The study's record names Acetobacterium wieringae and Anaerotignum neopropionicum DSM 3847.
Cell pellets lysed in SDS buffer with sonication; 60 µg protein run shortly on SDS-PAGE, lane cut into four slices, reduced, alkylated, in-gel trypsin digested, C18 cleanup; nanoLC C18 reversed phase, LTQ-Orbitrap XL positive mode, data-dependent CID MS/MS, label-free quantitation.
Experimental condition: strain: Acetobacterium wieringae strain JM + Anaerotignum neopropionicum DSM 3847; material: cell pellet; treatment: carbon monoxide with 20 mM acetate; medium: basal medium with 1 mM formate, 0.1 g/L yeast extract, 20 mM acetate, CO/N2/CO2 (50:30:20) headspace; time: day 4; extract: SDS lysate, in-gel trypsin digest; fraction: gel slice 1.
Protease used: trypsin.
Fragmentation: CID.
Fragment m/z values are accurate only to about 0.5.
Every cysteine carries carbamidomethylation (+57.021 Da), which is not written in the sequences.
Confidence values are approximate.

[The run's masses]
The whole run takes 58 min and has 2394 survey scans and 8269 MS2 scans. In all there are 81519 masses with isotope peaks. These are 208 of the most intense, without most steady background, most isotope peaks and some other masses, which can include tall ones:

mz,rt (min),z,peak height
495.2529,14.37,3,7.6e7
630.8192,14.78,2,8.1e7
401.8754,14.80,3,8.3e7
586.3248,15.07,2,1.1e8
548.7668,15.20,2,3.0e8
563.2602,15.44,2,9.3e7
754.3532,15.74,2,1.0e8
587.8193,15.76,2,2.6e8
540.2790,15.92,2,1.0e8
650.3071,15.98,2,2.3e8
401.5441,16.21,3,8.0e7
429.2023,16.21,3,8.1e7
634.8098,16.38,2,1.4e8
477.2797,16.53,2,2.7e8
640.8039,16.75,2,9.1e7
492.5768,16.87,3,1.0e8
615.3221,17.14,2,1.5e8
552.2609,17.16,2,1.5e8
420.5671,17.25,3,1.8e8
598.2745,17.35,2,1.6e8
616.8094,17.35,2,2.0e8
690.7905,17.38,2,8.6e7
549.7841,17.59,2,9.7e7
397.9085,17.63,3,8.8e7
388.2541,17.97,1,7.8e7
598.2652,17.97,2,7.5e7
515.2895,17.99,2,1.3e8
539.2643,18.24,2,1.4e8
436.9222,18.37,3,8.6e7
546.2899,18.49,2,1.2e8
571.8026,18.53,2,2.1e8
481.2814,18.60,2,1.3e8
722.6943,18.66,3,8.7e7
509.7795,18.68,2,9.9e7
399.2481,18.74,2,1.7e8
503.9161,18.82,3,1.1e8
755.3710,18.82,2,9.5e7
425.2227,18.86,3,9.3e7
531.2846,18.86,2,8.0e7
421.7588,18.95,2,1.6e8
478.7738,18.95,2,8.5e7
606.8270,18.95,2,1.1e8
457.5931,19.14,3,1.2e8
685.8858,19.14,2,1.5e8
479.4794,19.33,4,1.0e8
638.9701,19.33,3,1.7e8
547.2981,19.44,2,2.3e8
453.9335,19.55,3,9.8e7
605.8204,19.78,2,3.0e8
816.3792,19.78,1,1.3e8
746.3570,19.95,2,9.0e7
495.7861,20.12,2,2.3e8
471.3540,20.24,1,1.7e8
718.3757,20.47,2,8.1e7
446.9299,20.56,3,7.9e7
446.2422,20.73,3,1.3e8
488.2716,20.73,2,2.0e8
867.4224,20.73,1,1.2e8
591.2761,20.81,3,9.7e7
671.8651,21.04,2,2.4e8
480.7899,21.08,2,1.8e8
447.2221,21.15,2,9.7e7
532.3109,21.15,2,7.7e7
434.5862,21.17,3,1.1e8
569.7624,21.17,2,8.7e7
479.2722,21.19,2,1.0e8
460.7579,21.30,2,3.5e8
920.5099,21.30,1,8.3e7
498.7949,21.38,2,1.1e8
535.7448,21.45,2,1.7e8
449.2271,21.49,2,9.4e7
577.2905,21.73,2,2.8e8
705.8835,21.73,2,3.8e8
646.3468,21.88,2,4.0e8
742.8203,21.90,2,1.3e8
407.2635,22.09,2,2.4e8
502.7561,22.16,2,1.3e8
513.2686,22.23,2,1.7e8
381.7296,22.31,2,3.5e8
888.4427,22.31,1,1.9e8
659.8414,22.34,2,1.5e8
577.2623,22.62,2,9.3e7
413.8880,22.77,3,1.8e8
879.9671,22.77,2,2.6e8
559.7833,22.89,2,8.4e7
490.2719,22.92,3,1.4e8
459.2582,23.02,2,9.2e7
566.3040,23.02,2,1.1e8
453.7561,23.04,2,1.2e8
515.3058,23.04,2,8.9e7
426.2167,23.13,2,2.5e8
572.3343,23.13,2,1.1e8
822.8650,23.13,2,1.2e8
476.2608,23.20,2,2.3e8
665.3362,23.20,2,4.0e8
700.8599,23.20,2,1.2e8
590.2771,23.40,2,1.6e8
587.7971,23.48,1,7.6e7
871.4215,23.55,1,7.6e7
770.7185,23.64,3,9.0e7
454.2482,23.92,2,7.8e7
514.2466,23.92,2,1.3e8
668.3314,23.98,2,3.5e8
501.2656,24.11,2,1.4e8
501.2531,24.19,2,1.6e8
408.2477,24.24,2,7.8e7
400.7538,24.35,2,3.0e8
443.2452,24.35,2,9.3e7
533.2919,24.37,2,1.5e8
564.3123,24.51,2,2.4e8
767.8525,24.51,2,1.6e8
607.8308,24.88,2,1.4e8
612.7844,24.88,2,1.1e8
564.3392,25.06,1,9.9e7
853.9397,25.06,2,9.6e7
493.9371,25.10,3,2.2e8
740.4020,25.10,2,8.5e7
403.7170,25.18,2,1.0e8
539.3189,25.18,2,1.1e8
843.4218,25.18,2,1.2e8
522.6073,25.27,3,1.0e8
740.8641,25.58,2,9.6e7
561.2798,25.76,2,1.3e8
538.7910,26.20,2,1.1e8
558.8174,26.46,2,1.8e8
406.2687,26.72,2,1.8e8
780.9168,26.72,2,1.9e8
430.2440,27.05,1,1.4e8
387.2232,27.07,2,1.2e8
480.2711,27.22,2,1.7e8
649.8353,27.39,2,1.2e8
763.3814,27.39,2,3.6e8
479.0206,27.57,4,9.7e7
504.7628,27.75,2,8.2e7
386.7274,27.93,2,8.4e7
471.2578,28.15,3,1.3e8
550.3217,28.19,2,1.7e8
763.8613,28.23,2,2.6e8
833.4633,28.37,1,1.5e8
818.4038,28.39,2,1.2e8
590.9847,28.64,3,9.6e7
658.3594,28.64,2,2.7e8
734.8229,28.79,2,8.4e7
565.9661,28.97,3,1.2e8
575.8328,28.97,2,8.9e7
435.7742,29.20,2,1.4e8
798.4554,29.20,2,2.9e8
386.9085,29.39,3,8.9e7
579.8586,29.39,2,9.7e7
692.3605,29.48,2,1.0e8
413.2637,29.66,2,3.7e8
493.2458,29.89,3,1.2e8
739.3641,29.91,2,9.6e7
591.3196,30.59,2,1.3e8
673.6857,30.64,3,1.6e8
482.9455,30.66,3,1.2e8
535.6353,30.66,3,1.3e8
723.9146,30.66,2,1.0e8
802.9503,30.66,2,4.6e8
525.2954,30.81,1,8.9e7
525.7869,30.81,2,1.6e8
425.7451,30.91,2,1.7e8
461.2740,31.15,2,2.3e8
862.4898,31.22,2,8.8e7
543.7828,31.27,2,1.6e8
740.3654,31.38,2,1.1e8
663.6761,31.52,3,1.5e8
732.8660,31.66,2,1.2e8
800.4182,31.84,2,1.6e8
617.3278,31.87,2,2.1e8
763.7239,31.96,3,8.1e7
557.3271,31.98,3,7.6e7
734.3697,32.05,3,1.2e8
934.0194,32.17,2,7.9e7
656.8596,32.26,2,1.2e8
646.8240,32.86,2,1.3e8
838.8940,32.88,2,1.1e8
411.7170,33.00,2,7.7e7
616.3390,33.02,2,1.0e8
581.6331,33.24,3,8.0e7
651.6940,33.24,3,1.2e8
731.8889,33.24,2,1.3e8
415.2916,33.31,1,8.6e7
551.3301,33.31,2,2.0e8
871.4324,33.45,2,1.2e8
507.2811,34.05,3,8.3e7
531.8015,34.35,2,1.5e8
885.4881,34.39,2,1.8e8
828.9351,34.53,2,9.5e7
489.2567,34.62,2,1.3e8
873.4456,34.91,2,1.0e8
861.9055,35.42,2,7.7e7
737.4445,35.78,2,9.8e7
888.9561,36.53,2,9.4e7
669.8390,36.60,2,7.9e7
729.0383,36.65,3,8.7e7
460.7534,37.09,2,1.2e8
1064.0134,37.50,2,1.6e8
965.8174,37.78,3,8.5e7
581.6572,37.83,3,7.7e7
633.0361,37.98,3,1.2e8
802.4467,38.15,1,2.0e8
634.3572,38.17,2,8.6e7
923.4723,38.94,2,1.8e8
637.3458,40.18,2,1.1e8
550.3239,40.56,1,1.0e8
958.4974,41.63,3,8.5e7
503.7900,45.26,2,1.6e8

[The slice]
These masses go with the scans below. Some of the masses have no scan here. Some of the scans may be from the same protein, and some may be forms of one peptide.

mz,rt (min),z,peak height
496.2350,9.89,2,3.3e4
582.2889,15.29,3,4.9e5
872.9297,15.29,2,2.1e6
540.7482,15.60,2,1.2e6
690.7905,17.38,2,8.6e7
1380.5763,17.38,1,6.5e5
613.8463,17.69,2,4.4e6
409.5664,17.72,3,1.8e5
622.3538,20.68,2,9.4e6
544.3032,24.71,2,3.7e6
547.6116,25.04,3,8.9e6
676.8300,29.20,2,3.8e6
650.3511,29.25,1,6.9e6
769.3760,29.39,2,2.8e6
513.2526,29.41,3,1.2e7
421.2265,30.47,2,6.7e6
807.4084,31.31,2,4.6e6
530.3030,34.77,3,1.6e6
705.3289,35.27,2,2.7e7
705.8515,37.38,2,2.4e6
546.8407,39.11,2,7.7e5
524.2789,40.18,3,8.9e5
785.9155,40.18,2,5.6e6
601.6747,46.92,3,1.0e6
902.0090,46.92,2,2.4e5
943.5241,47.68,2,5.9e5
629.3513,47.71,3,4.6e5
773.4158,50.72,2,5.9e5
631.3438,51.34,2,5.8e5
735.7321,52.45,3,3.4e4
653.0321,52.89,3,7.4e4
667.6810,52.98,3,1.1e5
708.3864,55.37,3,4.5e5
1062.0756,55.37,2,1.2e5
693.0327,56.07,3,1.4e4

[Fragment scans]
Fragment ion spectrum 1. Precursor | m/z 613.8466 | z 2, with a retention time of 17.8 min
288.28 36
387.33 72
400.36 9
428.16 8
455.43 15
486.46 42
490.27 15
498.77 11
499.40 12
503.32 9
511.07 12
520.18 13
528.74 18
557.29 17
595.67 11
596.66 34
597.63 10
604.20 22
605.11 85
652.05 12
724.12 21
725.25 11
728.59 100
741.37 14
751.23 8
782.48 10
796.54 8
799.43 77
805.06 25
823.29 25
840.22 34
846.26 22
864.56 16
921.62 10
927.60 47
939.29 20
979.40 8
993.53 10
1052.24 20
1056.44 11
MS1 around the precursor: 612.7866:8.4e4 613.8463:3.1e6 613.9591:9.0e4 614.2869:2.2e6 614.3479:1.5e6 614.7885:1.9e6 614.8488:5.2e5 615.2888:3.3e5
Proposed sequence: VAEQANGAVVLR (very strong)
Fragment ions: 728.59 y7+, 605.11 p-H2O++, 799.43 y8+, 387.33 y3+, 927.60 y9+, 486.46 y4+, 288.28 y2+, 840.22 b9+, 823.29 b9-NH3+, 528.74 y10++, 557.29 y5+, 741.37 b8+, 499.40 b5+, 1056.44 y10+, 782.48 y8-NH3+, 921.62 b10-H2O+, 400.36 y8++ or a4+, 428.16 b4+

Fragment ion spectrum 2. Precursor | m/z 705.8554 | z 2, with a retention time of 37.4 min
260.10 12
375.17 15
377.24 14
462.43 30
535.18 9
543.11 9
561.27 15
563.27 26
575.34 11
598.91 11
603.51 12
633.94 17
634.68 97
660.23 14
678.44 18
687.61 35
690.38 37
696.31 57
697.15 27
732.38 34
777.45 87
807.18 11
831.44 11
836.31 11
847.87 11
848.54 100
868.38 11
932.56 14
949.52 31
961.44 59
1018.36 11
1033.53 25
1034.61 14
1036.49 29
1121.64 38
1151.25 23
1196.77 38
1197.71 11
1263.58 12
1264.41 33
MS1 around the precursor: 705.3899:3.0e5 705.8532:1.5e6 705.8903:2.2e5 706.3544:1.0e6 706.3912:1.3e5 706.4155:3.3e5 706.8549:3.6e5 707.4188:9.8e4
Proposed sequence: MLDSKDSRTVMK (weak)
Fragment ions: 634.68 y5+, 777.45 b7+, 690.38 b6+, 1264.41 b11+, 1033.53 y9-H2O+, 377.24 y3+, 260.10 y2-H2O+, 575.34 b5+, 836.31 y7+

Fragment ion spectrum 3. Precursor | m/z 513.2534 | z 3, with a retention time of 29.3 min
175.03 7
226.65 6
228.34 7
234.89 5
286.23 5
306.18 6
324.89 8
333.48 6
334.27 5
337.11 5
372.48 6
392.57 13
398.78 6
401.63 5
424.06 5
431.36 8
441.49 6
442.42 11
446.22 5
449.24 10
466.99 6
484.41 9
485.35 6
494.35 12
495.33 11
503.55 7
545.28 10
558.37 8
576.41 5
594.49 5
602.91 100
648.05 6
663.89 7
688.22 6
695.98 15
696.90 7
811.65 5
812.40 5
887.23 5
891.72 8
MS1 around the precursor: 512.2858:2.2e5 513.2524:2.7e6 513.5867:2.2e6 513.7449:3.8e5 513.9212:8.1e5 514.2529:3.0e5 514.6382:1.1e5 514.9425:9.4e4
Proposed sequence: FWDGKADVTNAWK (strong)
Fragment ions: 602.91 y11++, 695.98 y12++, 545.28 y10++, 449.24 b3+, 306.18 a2+

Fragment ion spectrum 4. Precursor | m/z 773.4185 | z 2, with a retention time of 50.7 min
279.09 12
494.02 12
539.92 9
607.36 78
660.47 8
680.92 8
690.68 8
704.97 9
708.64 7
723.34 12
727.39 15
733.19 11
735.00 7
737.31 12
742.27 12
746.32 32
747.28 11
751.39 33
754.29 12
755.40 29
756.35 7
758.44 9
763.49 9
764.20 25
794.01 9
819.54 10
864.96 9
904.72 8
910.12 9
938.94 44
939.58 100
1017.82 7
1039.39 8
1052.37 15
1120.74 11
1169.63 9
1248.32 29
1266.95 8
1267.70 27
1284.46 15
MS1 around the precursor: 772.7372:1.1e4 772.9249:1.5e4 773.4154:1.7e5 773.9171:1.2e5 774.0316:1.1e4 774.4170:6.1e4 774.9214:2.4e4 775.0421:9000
Proposed sequence: ALLPVIPSEAEFPY (very strong)
Fragment ions: 939.58 y8+, 607.36 b6+, 755.40 y6+, 1267.70 b12+, 764.20 p-H2O++, 1052.37 y9+, 737.31 y6-H2O+, 279.09 y2+, 1120.74 b11+, 763.49 a8+, 756.35 y6+ isotope

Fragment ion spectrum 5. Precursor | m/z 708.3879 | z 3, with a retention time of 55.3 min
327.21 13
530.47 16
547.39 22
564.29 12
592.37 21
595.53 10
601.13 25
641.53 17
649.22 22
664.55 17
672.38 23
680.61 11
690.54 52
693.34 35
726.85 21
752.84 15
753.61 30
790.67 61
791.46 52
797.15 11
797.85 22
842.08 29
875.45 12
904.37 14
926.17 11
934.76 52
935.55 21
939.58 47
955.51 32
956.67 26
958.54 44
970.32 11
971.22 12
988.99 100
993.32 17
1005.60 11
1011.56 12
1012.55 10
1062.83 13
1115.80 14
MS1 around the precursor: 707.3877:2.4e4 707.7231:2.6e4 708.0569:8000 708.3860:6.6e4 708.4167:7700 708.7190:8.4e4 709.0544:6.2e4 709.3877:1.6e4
Proposed sequence: LAAPFTPFITEEIYGNLVK (strong)
Fragment ions: 988.99 b18++, 934.76 y16++, 939.58 b17++, 958.54 b9+, 693.34 y6+, 797.85 b14++, 530.47 y5+ or b10++, 970.32 y17++, 1005.60 y18++

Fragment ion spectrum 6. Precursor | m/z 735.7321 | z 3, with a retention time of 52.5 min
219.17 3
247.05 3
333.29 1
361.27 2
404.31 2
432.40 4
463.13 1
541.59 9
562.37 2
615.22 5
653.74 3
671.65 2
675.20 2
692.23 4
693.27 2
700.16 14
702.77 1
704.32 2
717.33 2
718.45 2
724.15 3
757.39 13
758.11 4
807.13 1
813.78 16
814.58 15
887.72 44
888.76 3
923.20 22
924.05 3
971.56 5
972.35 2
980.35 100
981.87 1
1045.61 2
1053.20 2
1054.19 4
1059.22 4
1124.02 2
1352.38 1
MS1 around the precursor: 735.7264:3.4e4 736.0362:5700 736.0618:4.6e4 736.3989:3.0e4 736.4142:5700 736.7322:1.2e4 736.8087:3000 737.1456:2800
Proposed sequence: VFNAFLDGLFGPVNLNPDKK (very strong)
Fragment ions: 980.35 y18++, 887.72 y16++, 923.20 y17++, 813.78 y15++, 700.16 y13++, 757.39 y14++, 541.59 y10++, 615.22 y11++, 692.23 b6+, 432.40 b4+, 247.05 b2+, 219.17 a2+, 653.74 y18+++, 693.27 b6+ isotope

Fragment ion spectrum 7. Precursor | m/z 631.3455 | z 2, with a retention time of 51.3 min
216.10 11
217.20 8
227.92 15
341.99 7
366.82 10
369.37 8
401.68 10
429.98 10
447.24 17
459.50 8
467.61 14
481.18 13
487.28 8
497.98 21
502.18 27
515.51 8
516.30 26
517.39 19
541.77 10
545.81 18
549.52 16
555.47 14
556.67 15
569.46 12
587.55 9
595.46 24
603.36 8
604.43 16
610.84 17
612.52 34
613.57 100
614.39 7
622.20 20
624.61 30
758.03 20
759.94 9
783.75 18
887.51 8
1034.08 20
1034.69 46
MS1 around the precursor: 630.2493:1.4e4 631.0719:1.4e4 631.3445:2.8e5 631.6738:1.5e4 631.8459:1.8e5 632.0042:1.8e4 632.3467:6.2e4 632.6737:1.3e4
Proposed sequence: NLFEELDLLR (very strong)
Fragment ions: 1034.69 y8+, 516.30 y4+, 622.20 p-H2O++, 758.03 y6+, 227.92 b2+, 887.51 y7+

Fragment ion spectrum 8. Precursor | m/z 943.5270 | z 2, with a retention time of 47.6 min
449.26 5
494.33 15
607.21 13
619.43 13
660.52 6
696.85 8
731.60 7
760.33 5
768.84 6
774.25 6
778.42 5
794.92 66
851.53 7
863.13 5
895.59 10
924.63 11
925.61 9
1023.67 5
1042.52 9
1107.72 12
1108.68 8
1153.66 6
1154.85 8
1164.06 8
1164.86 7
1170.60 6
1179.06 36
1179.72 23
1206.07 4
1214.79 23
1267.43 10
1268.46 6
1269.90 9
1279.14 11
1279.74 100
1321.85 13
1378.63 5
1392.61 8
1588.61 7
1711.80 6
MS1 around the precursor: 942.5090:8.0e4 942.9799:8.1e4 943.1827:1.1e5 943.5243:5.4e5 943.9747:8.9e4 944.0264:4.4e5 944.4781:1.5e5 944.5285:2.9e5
Against scan 4, this peptide measures about 340.22 Da heavier. Recurring here: that scan's b6+ and b12+. Shifted by that mass: scan 4's y2+ to 619.43 (y5+ here), y8+ to 1279.74 (y11+ here), y9+ to 1392.61 (y12+ here).
Proposed sequence: ALLPVIPSEAEFPYAIR (strong)
Fragment ions: 1279.74 y11+, 794.92 y14++, 494.33 b5+, 607.21 b6+, 619.43 y5+, 1267.43 b12+, 895.59 y7+, 696.85 y12++, 1392.61 y12+, 851.53 y15++, 1588.61 y14+, 1711.80 b16+, 1268.46 b12+ isotope

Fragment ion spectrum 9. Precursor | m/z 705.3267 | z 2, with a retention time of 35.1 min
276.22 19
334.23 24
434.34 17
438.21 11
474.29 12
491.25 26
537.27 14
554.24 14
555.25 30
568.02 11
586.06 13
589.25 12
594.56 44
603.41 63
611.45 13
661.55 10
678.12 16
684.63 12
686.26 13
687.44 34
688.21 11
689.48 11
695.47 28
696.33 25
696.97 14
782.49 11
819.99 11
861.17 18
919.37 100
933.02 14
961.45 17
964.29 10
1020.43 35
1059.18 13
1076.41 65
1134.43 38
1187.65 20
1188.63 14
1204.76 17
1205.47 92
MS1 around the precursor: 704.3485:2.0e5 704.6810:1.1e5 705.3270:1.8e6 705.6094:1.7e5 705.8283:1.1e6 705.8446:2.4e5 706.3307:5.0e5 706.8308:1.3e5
Proposed sequence: FWDGKADVTNAW (very strong)
Fragment ions: 919.37 b8+, 1205.47 b11+, 1076.41 y10+, 603.41 b11++, 1134.43 b10+, 1020.43 b9+, 491.25 y4+, 334.23 b2+, 1187.65 b11-H2O+, 276.22 y2+, 961.45 y9+, 1188.63 b11-H2O+ isotope, 568.02 b10++

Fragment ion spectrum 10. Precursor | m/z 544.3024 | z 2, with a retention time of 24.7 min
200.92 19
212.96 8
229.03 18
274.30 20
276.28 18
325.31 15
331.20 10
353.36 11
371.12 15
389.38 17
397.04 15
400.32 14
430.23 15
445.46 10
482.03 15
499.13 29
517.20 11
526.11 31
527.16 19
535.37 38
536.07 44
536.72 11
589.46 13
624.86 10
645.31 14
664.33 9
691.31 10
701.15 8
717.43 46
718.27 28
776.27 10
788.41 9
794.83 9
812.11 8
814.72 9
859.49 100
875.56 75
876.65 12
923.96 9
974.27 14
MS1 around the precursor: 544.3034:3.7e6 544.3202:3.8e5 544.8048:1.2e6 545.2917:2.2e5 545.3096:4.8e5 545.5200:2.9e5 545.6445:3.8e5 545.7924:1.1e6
Proposed sequence: IDAAQSLLEK (very strong)
Fragment ions: 859.49 y8+, 717.43 y6+, 535.37 p-H2O++, 499.13 b5+, 276.28 y2+, 229.03 b2+, 389.38 y3+, 371.12 b4+, 430.23 y8++, 974.27 y9+, 589.46 y5+, 353.36 b4-H2O+, 788.41 y7+

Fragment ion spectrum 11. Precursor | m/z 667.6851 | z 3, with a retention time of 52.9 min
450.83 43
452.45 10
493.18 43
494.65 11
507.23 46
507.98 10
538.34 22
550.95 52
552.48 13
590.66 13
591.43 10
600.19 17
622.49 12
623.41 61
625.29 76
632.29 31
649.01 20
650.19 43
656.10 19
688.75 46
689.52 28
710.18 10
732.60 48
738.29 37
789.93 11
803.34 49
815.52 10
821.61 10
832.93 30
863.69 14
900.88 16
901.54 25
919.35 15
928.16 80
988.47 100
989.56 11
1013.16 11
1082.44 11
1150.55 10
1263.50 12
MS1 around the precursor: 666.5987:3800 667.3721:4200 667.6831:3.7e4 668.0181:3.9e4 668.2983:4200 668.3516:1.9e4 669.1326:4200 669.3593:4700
Proposed sequence: DLIHPINPLSYLSDFEK (very strong)
Fragment ions: 988.47 y8+, 928.16 b16++, 625.29 y5+, 550.95 b10++, 803.34 b7+, 732.60 b13++, 507.23 b9++, 688.75 b12++, 450.83 b8++, 738.29 y6+, 632.29 b11++, 901.54 y7+, 538.34 y4+, 600.19 y10++, 919.35 b16-H2O++ or b16-NH3++, 863.69 b15++, 989.56 y8+ isotope, 494.65 y8++, 789.93 b14++, 821.61 y14-H2O++

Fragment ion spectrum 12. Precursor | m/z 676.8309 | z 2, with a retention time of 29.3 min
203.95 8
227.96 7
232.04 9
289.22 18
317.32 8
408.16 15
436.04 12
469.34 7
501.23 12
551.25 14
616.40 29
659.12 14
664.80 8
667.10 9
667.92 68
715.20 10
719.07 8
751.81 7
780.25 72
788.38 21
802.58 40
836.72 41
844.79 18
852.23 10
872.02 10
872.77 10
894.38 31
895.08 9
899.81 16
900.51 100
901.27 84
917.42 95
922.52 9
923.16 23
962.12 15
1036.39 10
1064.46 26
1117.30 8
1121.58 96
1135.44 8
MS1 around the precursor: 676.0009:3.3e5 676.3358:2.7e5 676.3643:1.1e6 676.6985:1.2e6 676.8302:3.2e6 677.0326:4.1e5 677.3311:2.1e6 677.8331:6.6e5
Proposed sequence: CAGFDSVDLAVAK (very strong)
Fragment ions: 1121.58 y11+, 917.42 y9+, 667.92 p-H2O++, 802.58 y8+, 616.40 y6+, 1064.46 y10+, 289.22 b3+, 408.16 a4+, 551.25 b5+, 436.04 b4+, 501.23 y5+, 715.20 y7+, 852.23 b8+, 1036.39 b10+, 232.04 b2+, 317.32 y3+, 1135.44 b11+, 203.95 a2+, 719.07 b7-H2O+

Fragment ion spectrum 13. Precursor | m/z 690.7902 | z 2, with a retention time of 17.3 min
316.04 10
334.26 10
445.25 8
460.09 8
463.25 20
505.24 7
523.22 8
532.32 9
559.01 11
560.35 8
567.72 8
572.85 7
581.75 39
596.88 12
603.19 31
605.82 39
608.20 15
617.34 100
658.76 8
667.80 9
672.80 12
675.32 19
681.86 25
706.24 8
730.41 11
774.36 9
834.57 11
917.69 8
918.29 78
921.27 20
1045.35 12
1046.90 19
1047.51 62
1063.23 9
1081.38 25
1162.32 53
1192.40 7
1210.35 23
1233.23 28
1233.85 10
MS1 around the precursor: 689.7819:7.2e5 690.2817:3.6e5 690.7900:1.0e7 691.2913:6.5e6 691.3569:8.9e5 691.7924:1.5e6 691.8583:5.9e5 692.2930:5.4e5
Proposed sequence: AVECSKGWEDAE (very strong)
Fragment ions: 617.34 b11++, 918.29 b8+, 1047.51 b9+, 1162.32 b10+, 581.75 b10++, 605.82 y10++, 681.86 p-H2O++, 1081.38 y9+, 1210.35 y10+, 921.27 y8+, 463.25 y4+, 675.32 b6+, 596.88 y10-H2O++, 834.57 y7+, 316.04 y3-H2O+, 334.26 y3+, 532.32 y9-H2O++, 445.25 y4-H2O+, 460.09 b4+, 706.24 y6+, 572.85 b10-H2O++, 1192.40 y10-H2O+

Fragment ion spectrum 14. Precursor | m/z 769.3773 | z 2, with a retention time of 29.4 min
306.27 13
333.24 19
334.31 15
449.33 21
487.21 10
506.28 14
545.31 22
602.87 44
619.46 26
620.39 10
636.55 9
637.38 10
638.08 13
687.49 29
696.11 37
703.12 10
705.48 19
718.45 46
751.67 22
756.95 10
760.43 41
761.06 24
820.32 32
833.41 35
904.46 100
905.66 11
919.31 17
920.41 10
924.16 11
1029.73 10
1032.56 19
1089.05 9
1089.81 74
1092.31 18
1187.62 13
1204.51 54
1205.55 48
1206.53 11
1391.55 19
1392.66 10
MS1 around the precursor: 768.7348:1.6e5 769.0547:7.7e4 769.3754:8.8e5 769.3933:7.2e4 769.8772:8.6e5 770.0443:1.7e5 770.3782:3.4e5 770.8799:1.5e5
The same neutral mass as scan 3, in a different charge state and at about the same time. The peaks in common include that scan's b3+, y10++, y11++ and y12++.
Proposed sequence: FWDGKADVTNAWK (very strong)
Fragment ions: 904.46 y8+, 1089.81 y10+, 1204.51 y11+, 718.45 y6+, 602.87 y11++, 760.43 p-H2O++, 696.11 y12++, 833.41 y7+, 820.32 b7+, 619.46 y5+, 545.31 y10++, 449.33 b3+, 333.24 y2+, 1032.56 y9+, 1391.55 b12+, 705.48 b6+, 919.31 b8+, 506.28 b4+, 1187.62 b11-H2O+ or y11-NH3+, 306.27 a2+, 620.39 y5+ isotope, 1392.66 b12+ isotope, 920.41 b8+ isotope

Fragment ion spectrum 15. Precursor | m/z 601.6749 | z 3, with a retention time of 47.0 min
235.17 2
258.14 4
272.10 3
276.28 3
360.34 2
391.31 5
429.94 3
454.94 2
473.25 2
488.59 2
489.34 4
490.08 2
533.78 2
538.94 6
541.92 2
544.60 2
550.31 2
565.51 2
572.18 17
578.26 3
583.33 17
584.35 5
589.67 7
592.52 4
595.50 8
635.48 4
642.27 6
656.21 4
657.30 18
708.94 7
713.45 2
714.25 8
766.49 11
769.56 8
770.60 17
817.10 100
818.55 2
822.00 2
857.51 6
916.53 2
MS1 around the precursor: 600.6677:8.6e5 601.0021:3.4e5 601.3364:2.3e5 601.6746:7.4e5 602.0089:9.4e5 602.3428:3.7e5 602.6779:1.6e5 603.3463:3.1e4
Proposed sequence: AVTDFMVAVVKPVLGEK (strong)
Fragment ions: 817.10 y15++, 770.60 y7+, 572.18 y16-H2O+++ or b11-H2O++, 766.49 y14++, 708.94 y13++, 642.27 y6+, 635.48 y12++, 258.14 y2-H2O+, 276.28 y2+, 272.10 b3+, 916.53 b9-H2O+

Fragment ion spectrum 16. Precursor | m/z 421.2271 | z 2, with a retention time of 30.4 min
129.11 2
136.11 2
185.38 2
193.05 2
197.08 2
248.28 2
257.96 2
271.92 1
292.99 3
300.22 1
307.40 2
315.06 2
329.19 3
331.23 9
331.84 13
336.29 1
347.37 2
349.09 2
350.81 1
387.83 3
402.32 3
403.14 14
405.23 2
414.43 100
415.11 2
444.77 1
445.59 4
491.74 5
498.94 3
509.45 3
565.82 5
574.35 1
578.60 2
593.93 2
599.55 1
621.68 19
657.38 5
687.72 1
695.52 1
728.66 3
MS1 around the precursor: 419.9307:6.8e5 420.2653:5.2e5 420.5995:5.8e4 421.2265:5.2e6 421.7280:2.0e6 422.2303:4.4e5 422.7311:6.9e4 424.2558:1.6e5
Proposed sequence: IAFFDTK (weak)
Fragment ions: 657.38 y5+, 329.19 y5++, 129.11 y1-H2O+, 248.28 y2+

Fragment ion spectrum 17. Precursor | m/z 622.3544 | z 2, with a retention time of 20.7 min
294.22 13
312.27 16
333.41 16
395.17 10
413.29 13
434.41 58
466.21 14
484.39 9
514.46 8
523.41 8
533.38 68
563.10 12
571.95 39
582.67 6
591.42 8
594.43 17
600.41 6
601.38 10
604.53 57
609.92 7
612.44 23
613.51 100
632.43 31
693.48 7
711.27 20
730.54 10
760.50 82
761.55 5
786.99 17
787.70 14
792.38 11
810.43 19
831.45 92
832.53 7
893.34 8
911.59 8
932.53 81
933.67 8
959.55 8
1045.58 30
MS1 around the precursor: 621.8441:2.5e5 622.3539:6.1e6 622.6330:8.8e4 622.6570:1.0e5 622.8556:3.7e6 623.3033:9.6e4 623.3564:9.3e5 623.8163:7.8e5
Proposed sequence: TPLTAQVVTSAR (very strong)
Fragment ions: 613.51 p-H2O++, 831.45 y8+, 760.50 y7+, 932.53 y9+, 533.38 y5+, 434.41 y4+, 571.95 y11++, 632.43 y6+, 1045.58 y10+, 612.44 b6+, 711.27 b7+, 810.43 b8+, 594.43 b6-H2O+, 333.41 y3+, 312.27 b3+, 466.21 b5-H2O+, 294.22 b3-H2O+, 413.29 b4+, 563.10 y11-H2O++, 792.38 b8-H2O+, 395.17 b4-H2O+, 484.39 b5+, 514.46 y10-H2O++, 523.41 y10++, 933.67 y9+ isotope, 911.59 b9+, 693.48 b7-H2O+, 832.53 y8+ isotope, 761.55 y7+ isotope

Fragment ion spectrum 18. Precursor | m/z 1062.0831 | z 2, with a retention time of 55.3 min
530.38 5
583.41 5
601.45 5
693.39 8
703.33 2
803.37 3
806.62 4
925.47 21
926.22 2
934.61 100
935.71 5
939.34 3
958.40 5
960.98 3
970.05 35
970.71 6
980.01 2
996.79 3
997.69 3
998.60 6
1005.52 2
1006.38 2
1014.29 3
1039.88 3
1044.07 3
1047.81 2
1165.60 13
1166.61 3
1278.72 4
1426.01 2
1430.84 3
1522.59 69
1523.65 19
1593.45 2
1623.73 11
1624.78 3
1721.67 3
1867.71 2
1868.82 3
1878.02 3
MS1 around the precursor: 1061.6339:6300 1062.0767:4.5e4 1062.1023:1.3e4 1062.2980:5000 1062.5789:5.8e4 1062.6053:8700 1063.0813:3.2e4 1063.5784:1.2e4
Same neutral mass as scan 5, in a different charge state and at about the same time. The peaks in common include scan 5's b9+, y6+, y16++, y17++ and y18++.
Proposed sequence: LAAPFTPFITEEIYGNLVK (very strong)
Fragment ions: 934.61 y16++, 1522.59 y13+, 970.05 y17++, 925.47 y16-H2O++, 1523.65 y13+ isotope, 1165.60 y10+, 1623.73 y14+, 693.39 y6+, 530.38 y5+, 958.40 b9+, 601.45 b6+, 806.62 y7+, 1278.72 y11+, 1430.84 b13+, 1624.78 y14+ isotope, 1166.61 y10+ isotope, 1878.02 b17+, 1005.52 y18++

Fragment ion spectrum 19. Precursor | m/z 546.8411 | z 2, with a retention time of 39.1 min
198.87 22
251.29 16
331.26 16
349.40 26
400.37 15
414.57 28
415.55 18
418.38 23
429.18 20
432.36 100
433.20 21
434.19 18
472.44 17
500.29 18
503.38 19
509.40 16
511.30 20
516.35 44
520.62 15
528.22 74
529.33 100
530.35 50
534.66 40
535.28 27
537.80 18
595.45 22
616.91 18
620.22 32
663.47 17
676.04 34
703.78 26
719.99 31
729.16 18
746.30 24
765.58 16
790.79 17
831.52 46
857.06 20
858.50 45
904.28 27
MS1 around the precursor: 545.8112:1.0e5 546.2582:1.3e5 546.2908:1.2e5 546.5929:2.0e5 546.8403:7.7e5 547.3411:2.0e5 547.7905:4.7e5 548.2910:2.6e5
Proposed sequence: YSLIIRSLK (weak); else IYRSSIIIK (very weak)
The evidence is split between these peptides.
Fragment ions for the leading candidate: 746.30 b6+, 503.38 y4+, 537.80 p-H2O++, 251.29 b2+

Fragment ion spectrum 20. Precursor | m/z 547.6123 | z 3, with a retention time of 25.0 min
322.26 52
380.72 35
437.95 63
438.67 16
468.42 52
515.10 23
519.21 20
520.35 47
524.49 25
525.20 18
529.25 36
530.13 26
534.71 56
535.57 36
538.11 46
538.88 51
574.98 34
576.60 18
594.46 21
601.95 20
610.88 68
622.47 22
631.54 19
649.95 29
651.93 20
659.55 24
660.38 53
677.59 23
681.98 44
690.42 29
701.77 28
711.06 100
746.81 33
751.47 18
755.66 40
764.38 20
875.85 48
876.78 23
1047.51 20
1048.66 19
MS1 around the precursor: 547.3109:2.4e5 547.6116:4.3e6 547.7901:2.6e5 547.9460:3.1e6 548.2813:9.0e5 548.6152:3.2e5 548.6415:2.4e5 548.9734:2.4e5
Proposed sequence: no confident match

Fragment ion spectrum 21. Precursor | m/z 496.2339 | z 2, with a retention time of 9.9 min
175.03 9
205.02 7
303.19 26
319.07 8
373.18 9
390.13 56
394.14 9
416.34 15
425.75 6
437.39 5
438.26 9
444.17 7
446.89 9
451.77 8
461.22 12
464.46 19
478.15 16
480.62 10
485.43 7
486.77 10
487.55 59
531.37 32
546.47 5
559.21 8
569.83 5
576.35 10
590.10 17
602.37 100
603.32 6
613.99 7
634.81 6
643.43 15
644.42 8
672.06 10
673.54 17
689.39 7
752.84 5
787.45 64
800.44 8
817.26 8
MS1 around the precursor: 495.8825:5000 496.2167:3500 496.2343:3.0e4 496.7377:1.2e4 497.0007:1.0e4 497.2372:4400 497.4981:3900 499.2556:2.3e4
Proposed sequence: GM(ox)NAADIQR (very strong)
Fragment ions: 602.37 y5+, 787.45 y7+, 487.55 p-H2O++, 390.13 b4+, 531.37 y4+, 303.19 y2+, 673.54 y6+, 416.34 y3+, 461.22 b5+, 576.35 b6+, 373.18 b4-NH3+, 175.03 y1+, 559.21 b6-NH3+, 800.44 b8-NH3+, 817.26 b8+, 319.07 b3+, 444.17 b5-NH3+, 205.02 b2+, 689.39 b7+, 603.32 y5+ isotope

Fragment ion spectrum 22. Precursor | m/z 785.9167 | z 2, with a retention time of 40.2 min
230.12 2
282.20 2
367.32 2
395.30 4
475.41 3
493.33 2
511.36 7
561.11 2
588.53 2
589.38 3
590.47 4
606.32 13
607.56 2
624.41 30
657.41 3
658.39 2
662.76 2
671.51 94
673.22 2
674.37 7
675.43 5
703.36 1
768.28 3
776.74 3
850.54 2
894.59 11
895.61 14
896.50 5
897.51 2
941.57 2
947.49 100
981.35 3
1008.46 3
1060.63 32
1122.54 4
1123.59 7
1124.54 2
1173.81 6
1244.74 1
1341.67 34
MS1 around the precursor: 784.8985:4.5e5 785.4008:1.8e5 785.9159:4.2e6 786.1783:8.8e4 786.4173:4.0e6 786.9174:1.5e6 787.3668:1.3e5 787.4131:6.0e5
Proposed sequence: TQPALLPFIDNEGR (very strong)
Fragment ions: 947.49 y8+, 671.51 y12++, 1341.67 y12+, 1060.63 y9+, 624.41 b6+, 606.32 b6-H2O+, 511.36 b5+, 1173.81 y10+, 590.47 y5+, 475.41 y4+, 230.12 b2+, 493.33 b5-H2O+

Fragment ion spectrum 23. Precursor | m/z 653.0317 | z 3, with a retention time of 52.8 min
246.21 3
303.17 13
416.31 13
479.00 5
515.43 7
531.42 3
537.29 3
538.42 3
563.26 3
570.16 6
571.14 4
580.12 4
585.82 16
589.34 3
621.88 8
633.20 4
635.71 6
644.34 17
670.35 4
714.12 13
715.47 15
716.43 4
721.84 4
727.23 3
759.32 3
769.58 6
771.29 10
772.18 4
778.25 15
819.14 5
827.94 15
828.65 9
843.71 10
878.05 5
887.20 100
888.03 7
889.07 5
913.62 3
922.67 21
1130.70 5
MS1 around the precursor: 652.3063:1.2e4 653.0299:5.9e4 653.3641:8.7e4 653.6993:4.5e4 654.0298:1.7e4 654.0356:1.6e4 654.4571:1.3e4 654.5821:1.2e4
Proposed sequence: IASMQIDIEKIAEVIGAR (very strong)
Fragment ions: 887.20 y16++, 922.67 y17++, 644.34 y6+ or b6+, 585.82 y16-H2O+++, 827.94 b15++, 778.25 y14++, 715.47 y7+, 714.12 y13++, 416.31 y4+, 303.17 y3+, 843.71 y15++, 771.29 b14++, 828.65 y8+, 621.88 b11++, 515.43 y5+, 819.14 b15-H2O++, 479.00 y9++, 878.05 y16-H2O++, 716.43 y7+ isotope, 721.84 b13++, 913.62 y17-H2O++, 246.21 y2+, 759.32 b7+, 531.42 b5+

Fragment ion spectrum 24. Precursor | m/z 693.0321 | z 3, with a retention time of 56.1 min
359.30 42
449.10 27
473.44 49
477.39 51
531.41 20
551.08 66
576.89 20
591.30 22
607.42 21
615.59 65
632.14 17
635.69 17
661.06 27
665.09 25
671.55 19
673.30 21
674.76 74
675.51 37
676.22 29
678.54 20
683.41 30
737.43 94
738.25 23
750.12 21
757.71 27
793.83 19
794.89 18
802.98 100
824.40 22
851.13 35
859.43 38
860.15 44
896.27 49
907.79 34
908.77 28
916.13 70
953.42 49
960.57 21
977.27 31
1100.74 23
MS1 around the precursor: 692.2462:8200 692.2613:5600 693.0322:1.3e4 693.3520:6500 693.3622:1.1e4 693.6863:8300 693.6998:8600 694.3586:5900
Against scan 6, the neutral mass is about 128.10 Da lighter. Moved by the same mass, divided by the ion's charge: that scan's y10++ to 477.39 (y9++ here), y11++ to 551.08 (y10++ here), y13++ to 635.69 (y12++ here), y15++ to 750.12 (y14++ here), y17++ to 859.43 (y16++ here).
Proposed sequence: VFNAFLDGLFGPVNLNPDK (very strong)
Fragment ions: 802.98 b15++, 737.43 b14-H2O++, 916.13 y17++, 551.08 y10++, 477.39 y9++, 473.44 y4+, 896.27 y8+, 953.42 y9+, 860.15 b16++, 359.30 y3+, 859.43 y16++, 851.13 b16-H2O++, 977.27 b9+, 1100.74 y10+, 591.30 b11++, 750.12 y14++, 607.42 y11++, 793.83 b15-H2O++, 635.69 y12++

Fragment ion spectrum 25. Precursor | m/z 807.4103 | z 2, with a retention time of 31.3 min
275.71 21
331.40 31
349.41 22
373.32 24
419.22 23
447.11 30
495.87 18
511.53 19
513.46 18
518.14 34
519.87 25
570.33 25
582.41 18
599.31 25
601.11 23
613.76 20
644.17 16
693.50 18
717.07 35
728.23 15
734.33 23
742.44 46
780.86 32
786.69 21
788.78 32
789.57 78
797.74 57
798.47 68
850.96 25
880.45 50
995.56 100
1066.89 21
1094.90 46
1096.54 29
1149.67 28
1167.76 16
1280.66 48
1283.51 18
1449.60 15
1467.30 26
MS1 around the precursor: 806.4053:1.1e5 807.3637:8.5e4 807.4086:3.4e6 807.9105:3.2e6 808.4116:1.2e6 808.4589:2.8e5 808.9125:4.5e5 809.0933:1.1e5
Proposed sequence: no reliable match

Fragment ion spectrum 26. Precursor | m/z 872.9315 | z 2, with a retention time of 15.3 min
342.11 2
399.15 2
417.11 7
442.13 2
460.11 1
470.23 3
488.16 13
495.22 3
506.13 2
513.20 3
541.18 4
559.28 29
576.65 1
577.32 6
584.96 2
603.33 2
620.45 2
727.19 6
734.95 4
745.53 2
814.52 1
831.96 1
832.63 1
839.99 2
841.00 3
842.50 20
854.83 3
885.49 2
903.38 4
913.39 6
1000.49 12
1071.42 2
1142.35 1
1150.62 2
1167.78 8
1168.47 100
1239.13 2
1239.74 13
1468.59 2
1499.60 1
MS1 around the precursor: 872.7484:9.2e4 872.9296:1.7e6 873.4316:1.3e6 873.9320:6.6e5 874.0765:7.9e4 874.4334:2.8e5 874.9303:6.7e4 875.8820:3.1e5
Proposed sequence: EM(ox)TGAAPASAPAASAAGAVK (very strong)
Fragment ions: 1168.47 y14+, 559.28 b6-H2O+, 842.50 y10+, 1239.74 y15+, 488.16 b5-H2O+, 1000.49 y12+ or b11+, 417.11 b4-H2O+, 913.39 y11+, 577.32 b6+, 727.19 b8-H2O+, 734.95 y18++, 903.38 b10+, 885.49 b10-H2O+, 620.45 y15++, 603.33 y7+, 584.96 y14++, 1150.62 y14-H2O+, 1499.60 b18+

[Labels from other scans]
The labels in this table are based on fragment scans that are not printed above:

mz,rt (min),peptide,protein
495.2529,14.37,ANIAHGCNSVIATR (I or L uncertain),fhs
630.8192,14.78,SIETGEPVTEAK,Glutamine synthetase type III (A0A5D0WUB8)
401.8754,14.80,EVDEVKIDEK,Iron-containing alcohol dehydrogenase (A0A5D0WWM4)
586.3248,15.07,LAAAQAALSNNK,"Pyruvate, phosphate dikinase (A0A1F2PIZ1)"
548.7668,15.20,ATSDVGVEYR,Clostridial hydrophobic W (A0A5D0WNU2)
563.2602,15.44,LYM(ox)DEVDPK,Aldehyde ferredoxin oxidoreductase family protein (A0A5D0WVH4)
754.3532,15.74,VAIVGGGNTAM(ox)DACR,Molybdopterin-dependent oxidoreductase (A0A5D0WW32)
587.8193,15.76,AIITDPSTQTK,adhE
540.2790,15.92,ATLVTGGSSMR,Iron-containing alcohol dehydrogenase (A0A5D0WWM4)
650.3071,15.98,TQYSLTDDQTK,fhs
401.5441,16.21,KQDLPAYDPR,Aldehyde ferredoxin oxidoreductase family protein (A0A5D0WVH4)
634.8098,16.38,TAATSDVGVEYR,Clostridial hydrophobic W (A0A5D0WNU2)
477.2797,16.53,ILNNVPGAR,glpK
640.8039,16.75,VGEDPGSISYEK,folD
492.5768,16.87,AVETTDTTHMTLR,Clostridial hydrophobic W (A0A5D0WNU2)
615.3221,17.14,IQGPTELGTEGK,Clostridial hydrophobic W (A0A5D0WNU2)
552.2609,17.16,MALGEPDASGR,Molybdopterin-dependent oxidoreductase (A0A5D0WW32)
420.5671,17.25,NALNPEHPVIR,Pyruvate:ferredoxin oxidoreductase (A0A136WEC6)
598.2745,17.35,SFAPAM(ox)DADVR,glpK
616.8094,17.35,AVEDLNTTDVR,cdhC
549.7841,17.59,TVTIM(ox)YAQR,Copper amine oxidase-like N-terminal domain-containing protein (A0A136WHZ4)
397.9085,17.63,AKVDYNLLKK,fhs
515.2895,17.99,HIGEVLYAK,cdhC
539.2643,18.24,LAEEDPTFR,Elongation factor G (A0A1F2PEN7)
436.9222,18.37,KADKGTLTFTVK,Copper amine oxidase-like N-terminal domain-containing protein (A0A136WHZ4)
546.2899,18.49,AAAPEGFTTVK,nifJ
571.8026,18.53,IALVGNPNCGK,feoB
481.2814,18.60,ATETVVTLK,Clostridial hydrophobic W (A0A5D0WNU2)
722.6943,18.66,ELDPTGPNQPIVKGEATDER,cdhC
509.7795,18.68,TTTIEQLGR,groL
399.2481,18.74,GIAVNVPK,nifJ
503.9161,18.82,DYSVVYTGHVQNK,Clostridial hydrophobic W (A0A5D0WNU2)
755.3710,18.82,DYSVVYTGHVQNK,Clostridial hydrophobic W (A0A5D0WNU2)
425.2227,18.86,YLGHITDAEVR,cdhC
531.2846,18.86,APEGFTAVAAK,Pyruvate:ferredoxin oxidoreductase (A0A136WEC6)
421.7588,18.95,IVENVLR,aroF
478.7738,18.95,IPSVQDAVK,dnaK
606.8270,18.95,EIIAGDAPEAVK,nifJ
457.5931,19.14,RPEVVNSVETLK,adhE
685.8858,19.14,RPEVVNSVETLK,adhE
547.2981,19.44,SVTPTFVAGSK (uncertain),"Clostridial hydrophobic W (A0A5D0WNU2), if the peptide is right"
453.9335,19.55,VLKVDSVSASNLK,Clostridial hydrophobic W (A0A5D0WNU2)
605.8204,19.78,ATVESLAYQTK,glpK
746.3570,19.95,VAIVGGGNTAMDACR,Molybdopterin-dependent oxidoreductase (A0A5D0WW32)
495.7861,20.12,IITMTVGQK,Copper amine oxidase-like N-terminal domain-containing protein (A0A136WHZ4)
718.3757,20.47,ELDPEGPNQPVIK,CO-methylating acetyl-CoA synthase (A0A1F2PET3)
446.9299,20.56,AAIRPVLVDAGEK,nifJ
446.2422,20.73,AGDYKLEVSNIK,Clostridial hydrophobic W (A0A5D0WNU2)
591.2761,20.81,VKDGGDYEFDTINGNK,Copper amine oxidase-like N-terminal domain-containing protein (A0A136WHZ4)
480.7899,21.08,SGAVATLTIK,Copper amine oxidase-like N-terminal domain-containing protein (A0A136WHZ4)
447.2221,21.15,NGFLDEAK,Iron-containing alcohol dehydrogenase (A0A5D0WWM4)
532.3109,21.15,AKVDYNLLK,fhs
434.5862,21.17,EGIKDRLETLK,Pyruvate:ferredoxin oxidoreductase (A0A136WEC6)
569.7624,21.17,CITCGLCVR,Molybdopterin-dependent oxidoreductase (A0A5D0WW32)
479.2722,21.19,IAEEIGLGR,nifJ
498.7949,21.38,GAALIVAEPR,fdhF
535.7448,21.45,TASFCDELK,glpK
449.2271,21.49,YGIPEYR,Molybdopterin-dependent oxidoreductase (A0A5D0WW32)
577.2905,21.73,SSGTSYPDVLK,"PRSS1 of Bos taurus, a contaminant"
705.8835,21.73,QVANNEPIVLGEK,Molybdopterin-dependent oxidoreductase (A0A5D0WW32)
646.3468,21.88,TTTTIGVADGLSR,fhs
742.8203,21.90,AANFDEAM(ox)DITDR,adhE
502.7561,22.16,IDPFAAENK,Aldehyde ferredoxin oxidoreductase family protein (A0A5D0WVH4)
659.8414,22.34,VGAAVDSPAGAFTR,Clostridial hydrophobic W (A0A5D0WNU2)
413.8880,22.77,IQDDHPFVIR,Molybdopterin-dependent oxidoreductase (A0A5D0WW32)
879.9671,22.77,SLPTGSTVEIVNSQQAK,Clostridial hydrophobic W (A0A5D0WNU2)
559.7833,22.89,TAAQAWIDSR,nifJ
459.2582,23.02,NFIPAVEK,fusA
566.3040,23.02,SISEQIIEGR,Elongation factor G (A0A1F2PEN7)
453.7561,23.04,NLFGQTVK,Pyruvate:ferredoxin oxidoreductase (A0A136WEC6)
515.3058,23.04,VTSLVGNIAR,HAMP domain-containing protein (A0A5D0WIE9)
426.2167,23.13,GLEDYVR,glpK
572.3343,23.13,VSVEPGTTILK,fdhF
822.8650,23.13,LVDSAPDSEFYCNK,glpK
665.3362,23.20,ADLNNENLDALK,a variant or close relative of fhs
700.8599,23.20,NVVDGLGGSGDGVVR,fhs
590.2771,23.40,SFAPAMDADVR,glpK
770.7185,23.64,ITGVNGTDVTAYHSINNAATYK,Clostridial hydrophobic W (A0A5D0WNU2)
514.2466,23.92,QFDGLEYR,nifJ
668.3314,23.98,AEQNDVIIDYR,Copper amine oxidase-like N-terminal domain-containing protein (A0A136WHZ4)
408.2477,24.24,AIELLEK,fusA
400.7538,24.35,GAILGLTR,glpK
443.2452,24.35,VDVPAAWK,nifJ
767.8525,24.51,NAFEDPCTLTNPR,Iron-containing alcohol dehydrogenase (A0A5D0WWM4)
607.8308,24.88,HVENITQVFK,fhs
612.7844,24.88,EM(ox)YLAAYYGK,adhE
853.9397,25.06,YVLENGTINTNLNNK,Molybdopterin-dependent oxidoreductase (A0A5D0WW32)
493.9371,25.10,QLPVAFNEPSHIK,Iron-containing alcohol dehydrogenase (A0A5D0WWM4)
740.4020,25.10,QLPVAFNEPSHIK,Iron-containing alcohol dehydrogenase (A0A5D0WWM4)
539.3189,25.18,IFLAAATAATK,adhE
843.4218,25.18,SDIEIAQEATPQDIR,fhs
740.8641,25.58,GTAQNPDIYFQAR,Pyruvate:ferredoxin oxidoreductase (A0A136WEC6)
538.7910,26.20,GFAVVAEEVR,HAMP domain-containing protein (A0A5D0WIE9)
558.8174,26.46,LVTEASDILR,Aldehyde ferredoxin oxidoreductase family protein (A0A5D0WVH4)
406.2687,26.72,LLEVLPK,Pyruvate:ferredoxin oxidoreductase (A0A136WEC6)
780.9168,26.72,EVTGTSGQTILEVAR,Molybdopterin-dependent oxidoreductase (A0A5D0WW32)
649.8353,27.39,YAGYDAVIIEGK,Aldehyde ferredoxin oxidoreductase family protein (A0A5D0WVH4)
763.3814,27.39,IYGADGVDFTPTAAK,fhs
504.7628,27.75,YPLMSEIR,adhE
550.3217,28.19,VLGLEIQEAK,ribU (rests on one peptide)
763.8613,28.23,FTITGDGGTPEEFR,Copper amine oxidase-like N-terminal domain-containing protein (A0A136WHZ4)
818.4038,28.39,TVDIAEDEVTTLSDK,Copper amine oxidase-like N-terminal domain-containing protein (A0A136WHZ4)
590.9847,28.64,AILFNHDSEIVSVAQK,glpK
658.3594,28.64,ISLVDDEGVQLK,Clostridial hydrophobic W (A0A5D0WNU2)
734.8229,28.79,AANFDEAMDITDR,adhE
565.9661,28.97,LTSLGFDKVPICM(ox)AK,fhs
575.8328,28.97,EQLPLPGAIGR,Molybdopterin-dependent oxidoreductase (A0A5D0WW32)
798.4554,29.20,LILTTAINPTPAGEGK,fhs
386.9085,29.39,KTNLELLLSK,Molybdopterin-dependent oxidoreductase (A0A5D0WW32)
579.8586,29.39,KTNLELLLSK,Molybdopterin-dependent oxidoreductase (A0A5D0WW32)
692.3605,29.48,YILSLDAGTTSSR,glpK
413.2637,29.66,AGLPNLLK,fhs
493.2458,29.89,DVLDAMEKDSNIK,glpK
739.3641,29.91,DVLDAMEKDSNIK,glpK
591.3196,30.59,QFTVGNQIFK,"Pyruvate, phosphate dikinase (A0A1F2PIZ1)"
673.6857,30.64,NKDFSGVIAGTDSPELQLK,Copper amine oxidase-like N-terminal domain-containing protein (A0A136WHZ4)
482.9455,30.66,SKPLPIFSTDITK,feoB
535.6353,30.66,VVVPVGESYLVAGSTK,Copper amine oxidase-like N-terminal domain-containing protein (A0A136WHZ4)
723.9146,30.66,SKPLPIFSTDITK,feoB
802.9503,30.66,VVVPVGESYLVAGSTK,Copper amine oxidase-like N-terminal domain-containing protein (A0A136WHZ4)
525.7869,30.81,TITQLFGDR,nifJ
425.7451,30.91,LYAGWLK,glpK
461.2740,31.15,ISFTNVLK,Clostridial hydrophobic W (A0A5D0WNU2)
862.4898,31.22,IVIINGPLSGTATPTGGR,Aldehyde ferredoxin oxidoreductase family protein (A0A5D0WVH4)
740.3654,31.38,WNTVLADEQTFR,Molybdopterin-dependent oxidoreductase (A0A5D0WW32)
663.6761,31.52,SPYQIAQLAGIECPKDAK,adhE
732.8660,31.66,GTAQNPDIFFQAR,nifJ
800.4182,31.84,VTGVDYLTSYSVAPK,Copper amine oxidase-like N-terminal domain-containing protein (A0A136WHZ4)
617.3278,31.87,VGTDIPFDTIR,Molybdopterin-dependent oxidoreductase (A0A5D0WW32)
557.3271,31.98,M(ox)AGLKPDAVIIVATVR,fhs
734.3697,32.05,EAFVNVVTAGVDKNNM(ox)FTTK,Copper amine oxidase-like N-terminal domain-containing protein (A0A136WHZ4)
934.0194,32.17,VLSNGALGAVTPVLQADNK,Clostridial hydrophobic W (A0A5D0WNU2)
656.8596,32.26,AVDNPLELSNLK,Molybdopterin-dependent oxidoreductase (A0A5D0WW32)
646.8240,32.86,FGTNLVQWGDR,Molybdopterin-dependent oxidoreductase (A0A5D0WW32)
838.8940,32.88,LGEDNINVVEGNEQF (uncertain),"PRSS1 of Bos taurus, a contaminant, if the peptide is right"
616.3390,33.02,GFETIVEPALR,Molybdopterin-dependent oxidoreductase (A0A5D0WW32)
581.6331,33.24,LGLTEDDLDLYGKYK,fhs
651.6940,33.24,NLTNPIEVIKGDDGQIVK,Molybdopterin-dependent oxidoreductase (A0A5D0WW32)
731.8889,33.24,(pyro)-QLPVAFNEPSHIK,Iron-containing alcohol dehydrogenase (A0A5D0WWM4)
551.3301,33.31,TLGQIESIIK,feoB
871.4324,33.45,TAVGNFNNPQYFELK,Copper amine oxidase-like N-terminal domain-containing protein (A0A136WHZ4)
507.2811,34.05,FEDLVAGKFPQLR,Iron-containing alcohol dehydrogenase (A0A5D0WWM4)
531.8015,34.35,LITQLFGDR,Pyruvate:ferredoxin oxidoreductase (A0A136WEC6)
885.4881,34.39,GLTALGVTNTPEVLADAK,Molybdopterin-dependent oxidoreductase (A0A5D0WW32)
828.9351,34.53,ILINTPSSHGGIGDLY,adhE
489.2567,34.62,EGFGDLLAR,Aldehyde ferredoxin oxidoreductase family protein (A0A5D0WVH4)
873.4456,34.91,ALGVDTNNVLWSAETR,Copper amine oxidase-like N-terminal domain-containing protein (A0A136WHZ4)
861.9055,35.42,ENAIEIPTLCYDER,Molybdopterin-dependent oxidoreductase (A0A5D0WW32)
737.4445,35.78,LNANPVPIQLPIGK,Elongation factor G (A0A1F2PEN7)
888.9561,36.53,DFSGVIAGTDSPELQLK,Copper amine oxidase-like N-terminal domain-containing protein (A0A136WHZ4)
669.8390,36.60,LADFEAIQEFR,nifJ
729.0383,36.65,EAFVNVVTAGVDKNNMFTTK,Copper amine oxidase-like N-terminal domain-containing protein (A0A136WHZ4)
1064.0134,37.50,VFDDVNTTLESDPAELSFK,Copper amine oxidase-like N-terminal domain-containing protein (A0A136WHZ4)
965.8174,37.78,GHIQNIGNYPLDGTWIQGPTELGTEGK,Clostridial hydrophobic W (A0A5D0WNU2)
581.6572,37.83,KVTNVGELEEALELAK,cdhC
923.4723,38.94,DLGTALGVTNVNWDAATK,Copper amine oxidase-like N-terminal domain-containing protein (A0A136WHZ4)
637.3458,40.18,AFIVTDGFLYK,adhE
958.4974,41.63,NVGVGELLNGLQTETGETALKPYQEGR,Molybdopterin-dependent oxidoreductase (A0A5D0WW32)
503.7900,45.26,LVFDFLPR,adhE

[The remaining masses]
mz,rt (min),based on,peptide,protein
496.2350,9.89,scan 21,GM(ox)NAADIQR,pnp
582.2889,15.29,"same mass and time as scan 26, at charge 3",EM(ox)TGAAPASAPAASAAGAVK,pduD
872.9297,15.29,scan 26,EM(ox)TGAAPASAPAASAAGAVK,pduD
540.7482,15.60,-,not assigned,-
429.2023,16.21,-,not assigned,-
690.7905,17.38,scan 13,AVECSKGWEDAE,glpK
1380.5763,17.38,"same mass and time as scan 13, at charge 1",AVECSKGWEDAE,glpK
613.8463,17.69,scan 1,VAEQANGAVVLR,pnp
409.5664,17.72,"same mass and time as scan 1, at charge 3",VAEQANGAVVLR,pnp
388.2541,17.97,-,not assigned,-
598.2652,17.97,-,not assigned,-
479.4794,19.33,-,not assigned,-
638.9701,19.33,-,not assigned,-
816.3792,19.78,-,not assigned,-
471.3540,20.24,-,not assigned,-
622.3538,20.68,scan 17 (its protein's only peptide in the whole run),TPLTAQVVTSAR,ribD (rests on one peptide)
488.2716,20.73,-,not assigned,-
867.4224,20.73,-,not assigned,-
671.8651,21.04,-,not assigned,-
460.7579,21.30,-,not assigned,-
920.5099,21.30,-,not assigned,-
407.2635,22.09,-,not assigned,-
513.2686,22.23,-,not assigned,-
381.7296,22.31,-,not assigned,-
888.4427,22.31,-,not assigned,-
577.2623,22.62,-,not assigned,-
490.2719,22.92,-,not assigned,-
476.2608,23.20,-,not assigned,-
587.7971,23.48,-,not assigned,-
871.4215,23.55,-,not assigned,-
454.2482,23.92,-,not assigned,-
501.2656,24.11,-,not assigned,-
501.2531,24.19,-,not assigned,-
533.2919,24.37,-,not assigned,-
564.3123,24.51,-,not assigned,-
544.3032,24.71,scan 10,IDAAQSLLEK,Uncharacterized protein (A0A5D0WVC3)
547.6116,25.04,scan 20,not assigned,-
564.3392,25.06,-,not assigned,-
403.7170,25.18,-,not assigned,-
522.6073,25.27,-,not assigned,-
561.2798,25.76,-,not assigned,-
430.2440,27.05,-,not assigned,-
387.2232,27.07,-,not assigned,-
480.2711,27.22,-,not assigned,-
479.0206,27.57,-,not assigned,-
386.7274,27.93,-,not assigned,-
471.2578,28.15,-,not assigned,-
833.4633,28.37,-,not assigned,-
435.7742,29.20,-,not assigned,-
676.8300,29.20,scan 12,CAGFDSVDLAVAK,ldhA
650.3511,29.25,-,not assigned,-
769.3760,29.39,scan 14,FWDGKADVTNAWK,glpK
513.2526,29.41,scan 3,FWDGKADVTNAWK,glpK
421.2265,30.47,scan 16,IAFFDTK (uncertain),"ldhA, if the peptide is right"
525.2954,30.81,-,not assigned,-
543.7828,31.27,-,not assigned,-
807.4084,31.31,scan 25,not assigned,-
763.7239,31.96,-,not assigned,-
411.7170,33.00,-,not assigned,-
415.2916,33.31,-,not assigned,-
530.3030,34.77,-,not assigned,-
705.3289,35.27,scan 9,FWDGKADVTNAW,glpK
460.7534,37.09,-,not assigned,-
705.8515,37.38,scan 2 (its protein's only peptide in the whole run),MLDSKDSRTVMK (only a guess),"Homeodomain phBC6A51-type domain-containing protein (A0A136WFR1), if the peptide is right (rests on one peptide)"
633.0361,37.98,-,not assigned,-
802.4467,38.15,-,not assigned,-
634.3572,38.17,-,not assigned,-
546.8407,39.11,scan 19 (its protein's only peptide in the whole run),YSLIIRSLK (uncertain),"MFS transporter (A0A5D0WRF2), if the peptide is right (rests on one peptide)"
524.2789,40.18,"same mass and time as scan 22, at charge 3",TQPALLPFIDNEGR,Uncharacterized protein (A0A5D0WVC3)
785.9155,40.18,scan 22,TQPALLPFIDNEGR,Uncharacterized protein (A0A5D0WVC3)
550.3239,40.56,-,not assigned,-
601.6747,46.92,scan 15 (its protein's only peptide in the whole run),AVTDFMVAVVKPVLGEK,site-specific DNA-methyltransferase (adenine-specific) (A0A5D0WI46) (rests on one peptide)
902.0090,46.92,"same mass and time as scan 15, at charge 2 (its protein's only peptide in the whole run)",AVTDFMVAVVKPVLGEK,site-specific DNA-methyltransferase (adenine-specific) (A0A5D0WI46) (rests on one peptide)
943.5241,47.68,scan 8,ALLPVIPSEAEFPYAIR,pnp
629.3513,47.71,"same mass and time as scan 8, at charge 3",ALLPVIPSEAEFPYAIR,pnp
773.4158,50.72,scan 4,ALLPVIPSEAEFPY,pnp
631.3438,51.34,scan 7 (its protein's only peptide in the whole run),NLFEELDLLR,Aspartate ammonia-lyase (A0ABY6HDG0) (rests on one peptide)
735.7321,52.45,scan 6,VFNAFLDGLFGPVNLNPDKK,Uncharacterized protein (A0A5D0WVC3)
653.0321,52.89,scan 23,IASMQIDIEKIAEVIGAR,pnp
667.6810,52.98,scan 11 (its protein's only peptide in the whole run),DLIHPINPLSYLSDFEK,bglB (rests on one peptide)
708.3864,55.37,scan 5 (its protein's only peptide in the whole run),LAAPFTPFITEEIYGNLVK,ileS (rests on one peptide)
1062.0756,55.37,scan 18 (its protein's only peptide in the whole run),LAAPFTPFITEEIYGNLVK,ileS (rests on one peptide)
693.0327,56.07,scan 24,VFNAFLDGLFGPVNLNPDK,Uncharacterized protein (A0A5D0WVC3)

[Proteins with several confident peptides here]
- Scans 1, 4, 8, 21 and 23: 5 peptides of Polyribonucleotide nucleotidyltransferase (pnp, A0A136WDG9, Anaerotignum neopropionicum). These scans cover residues 21-32, 416-432, 564-581 and 608-616 of its 715 residues.
- Scans 3, 9, 13 and 14: 3 peptides of Glycerol kinase (glpK, A0A5D0WH57). These scans cover residues 449-461 and 485-496 of its 496 residues.
- Scans 6, 10, 22 and 24: 4 peptides of Uncharacterized protein (FXB42_01100, A0A5D0WVC3). These scans cover residues 106-119, 322-331 and 341-360 of its 551 residues.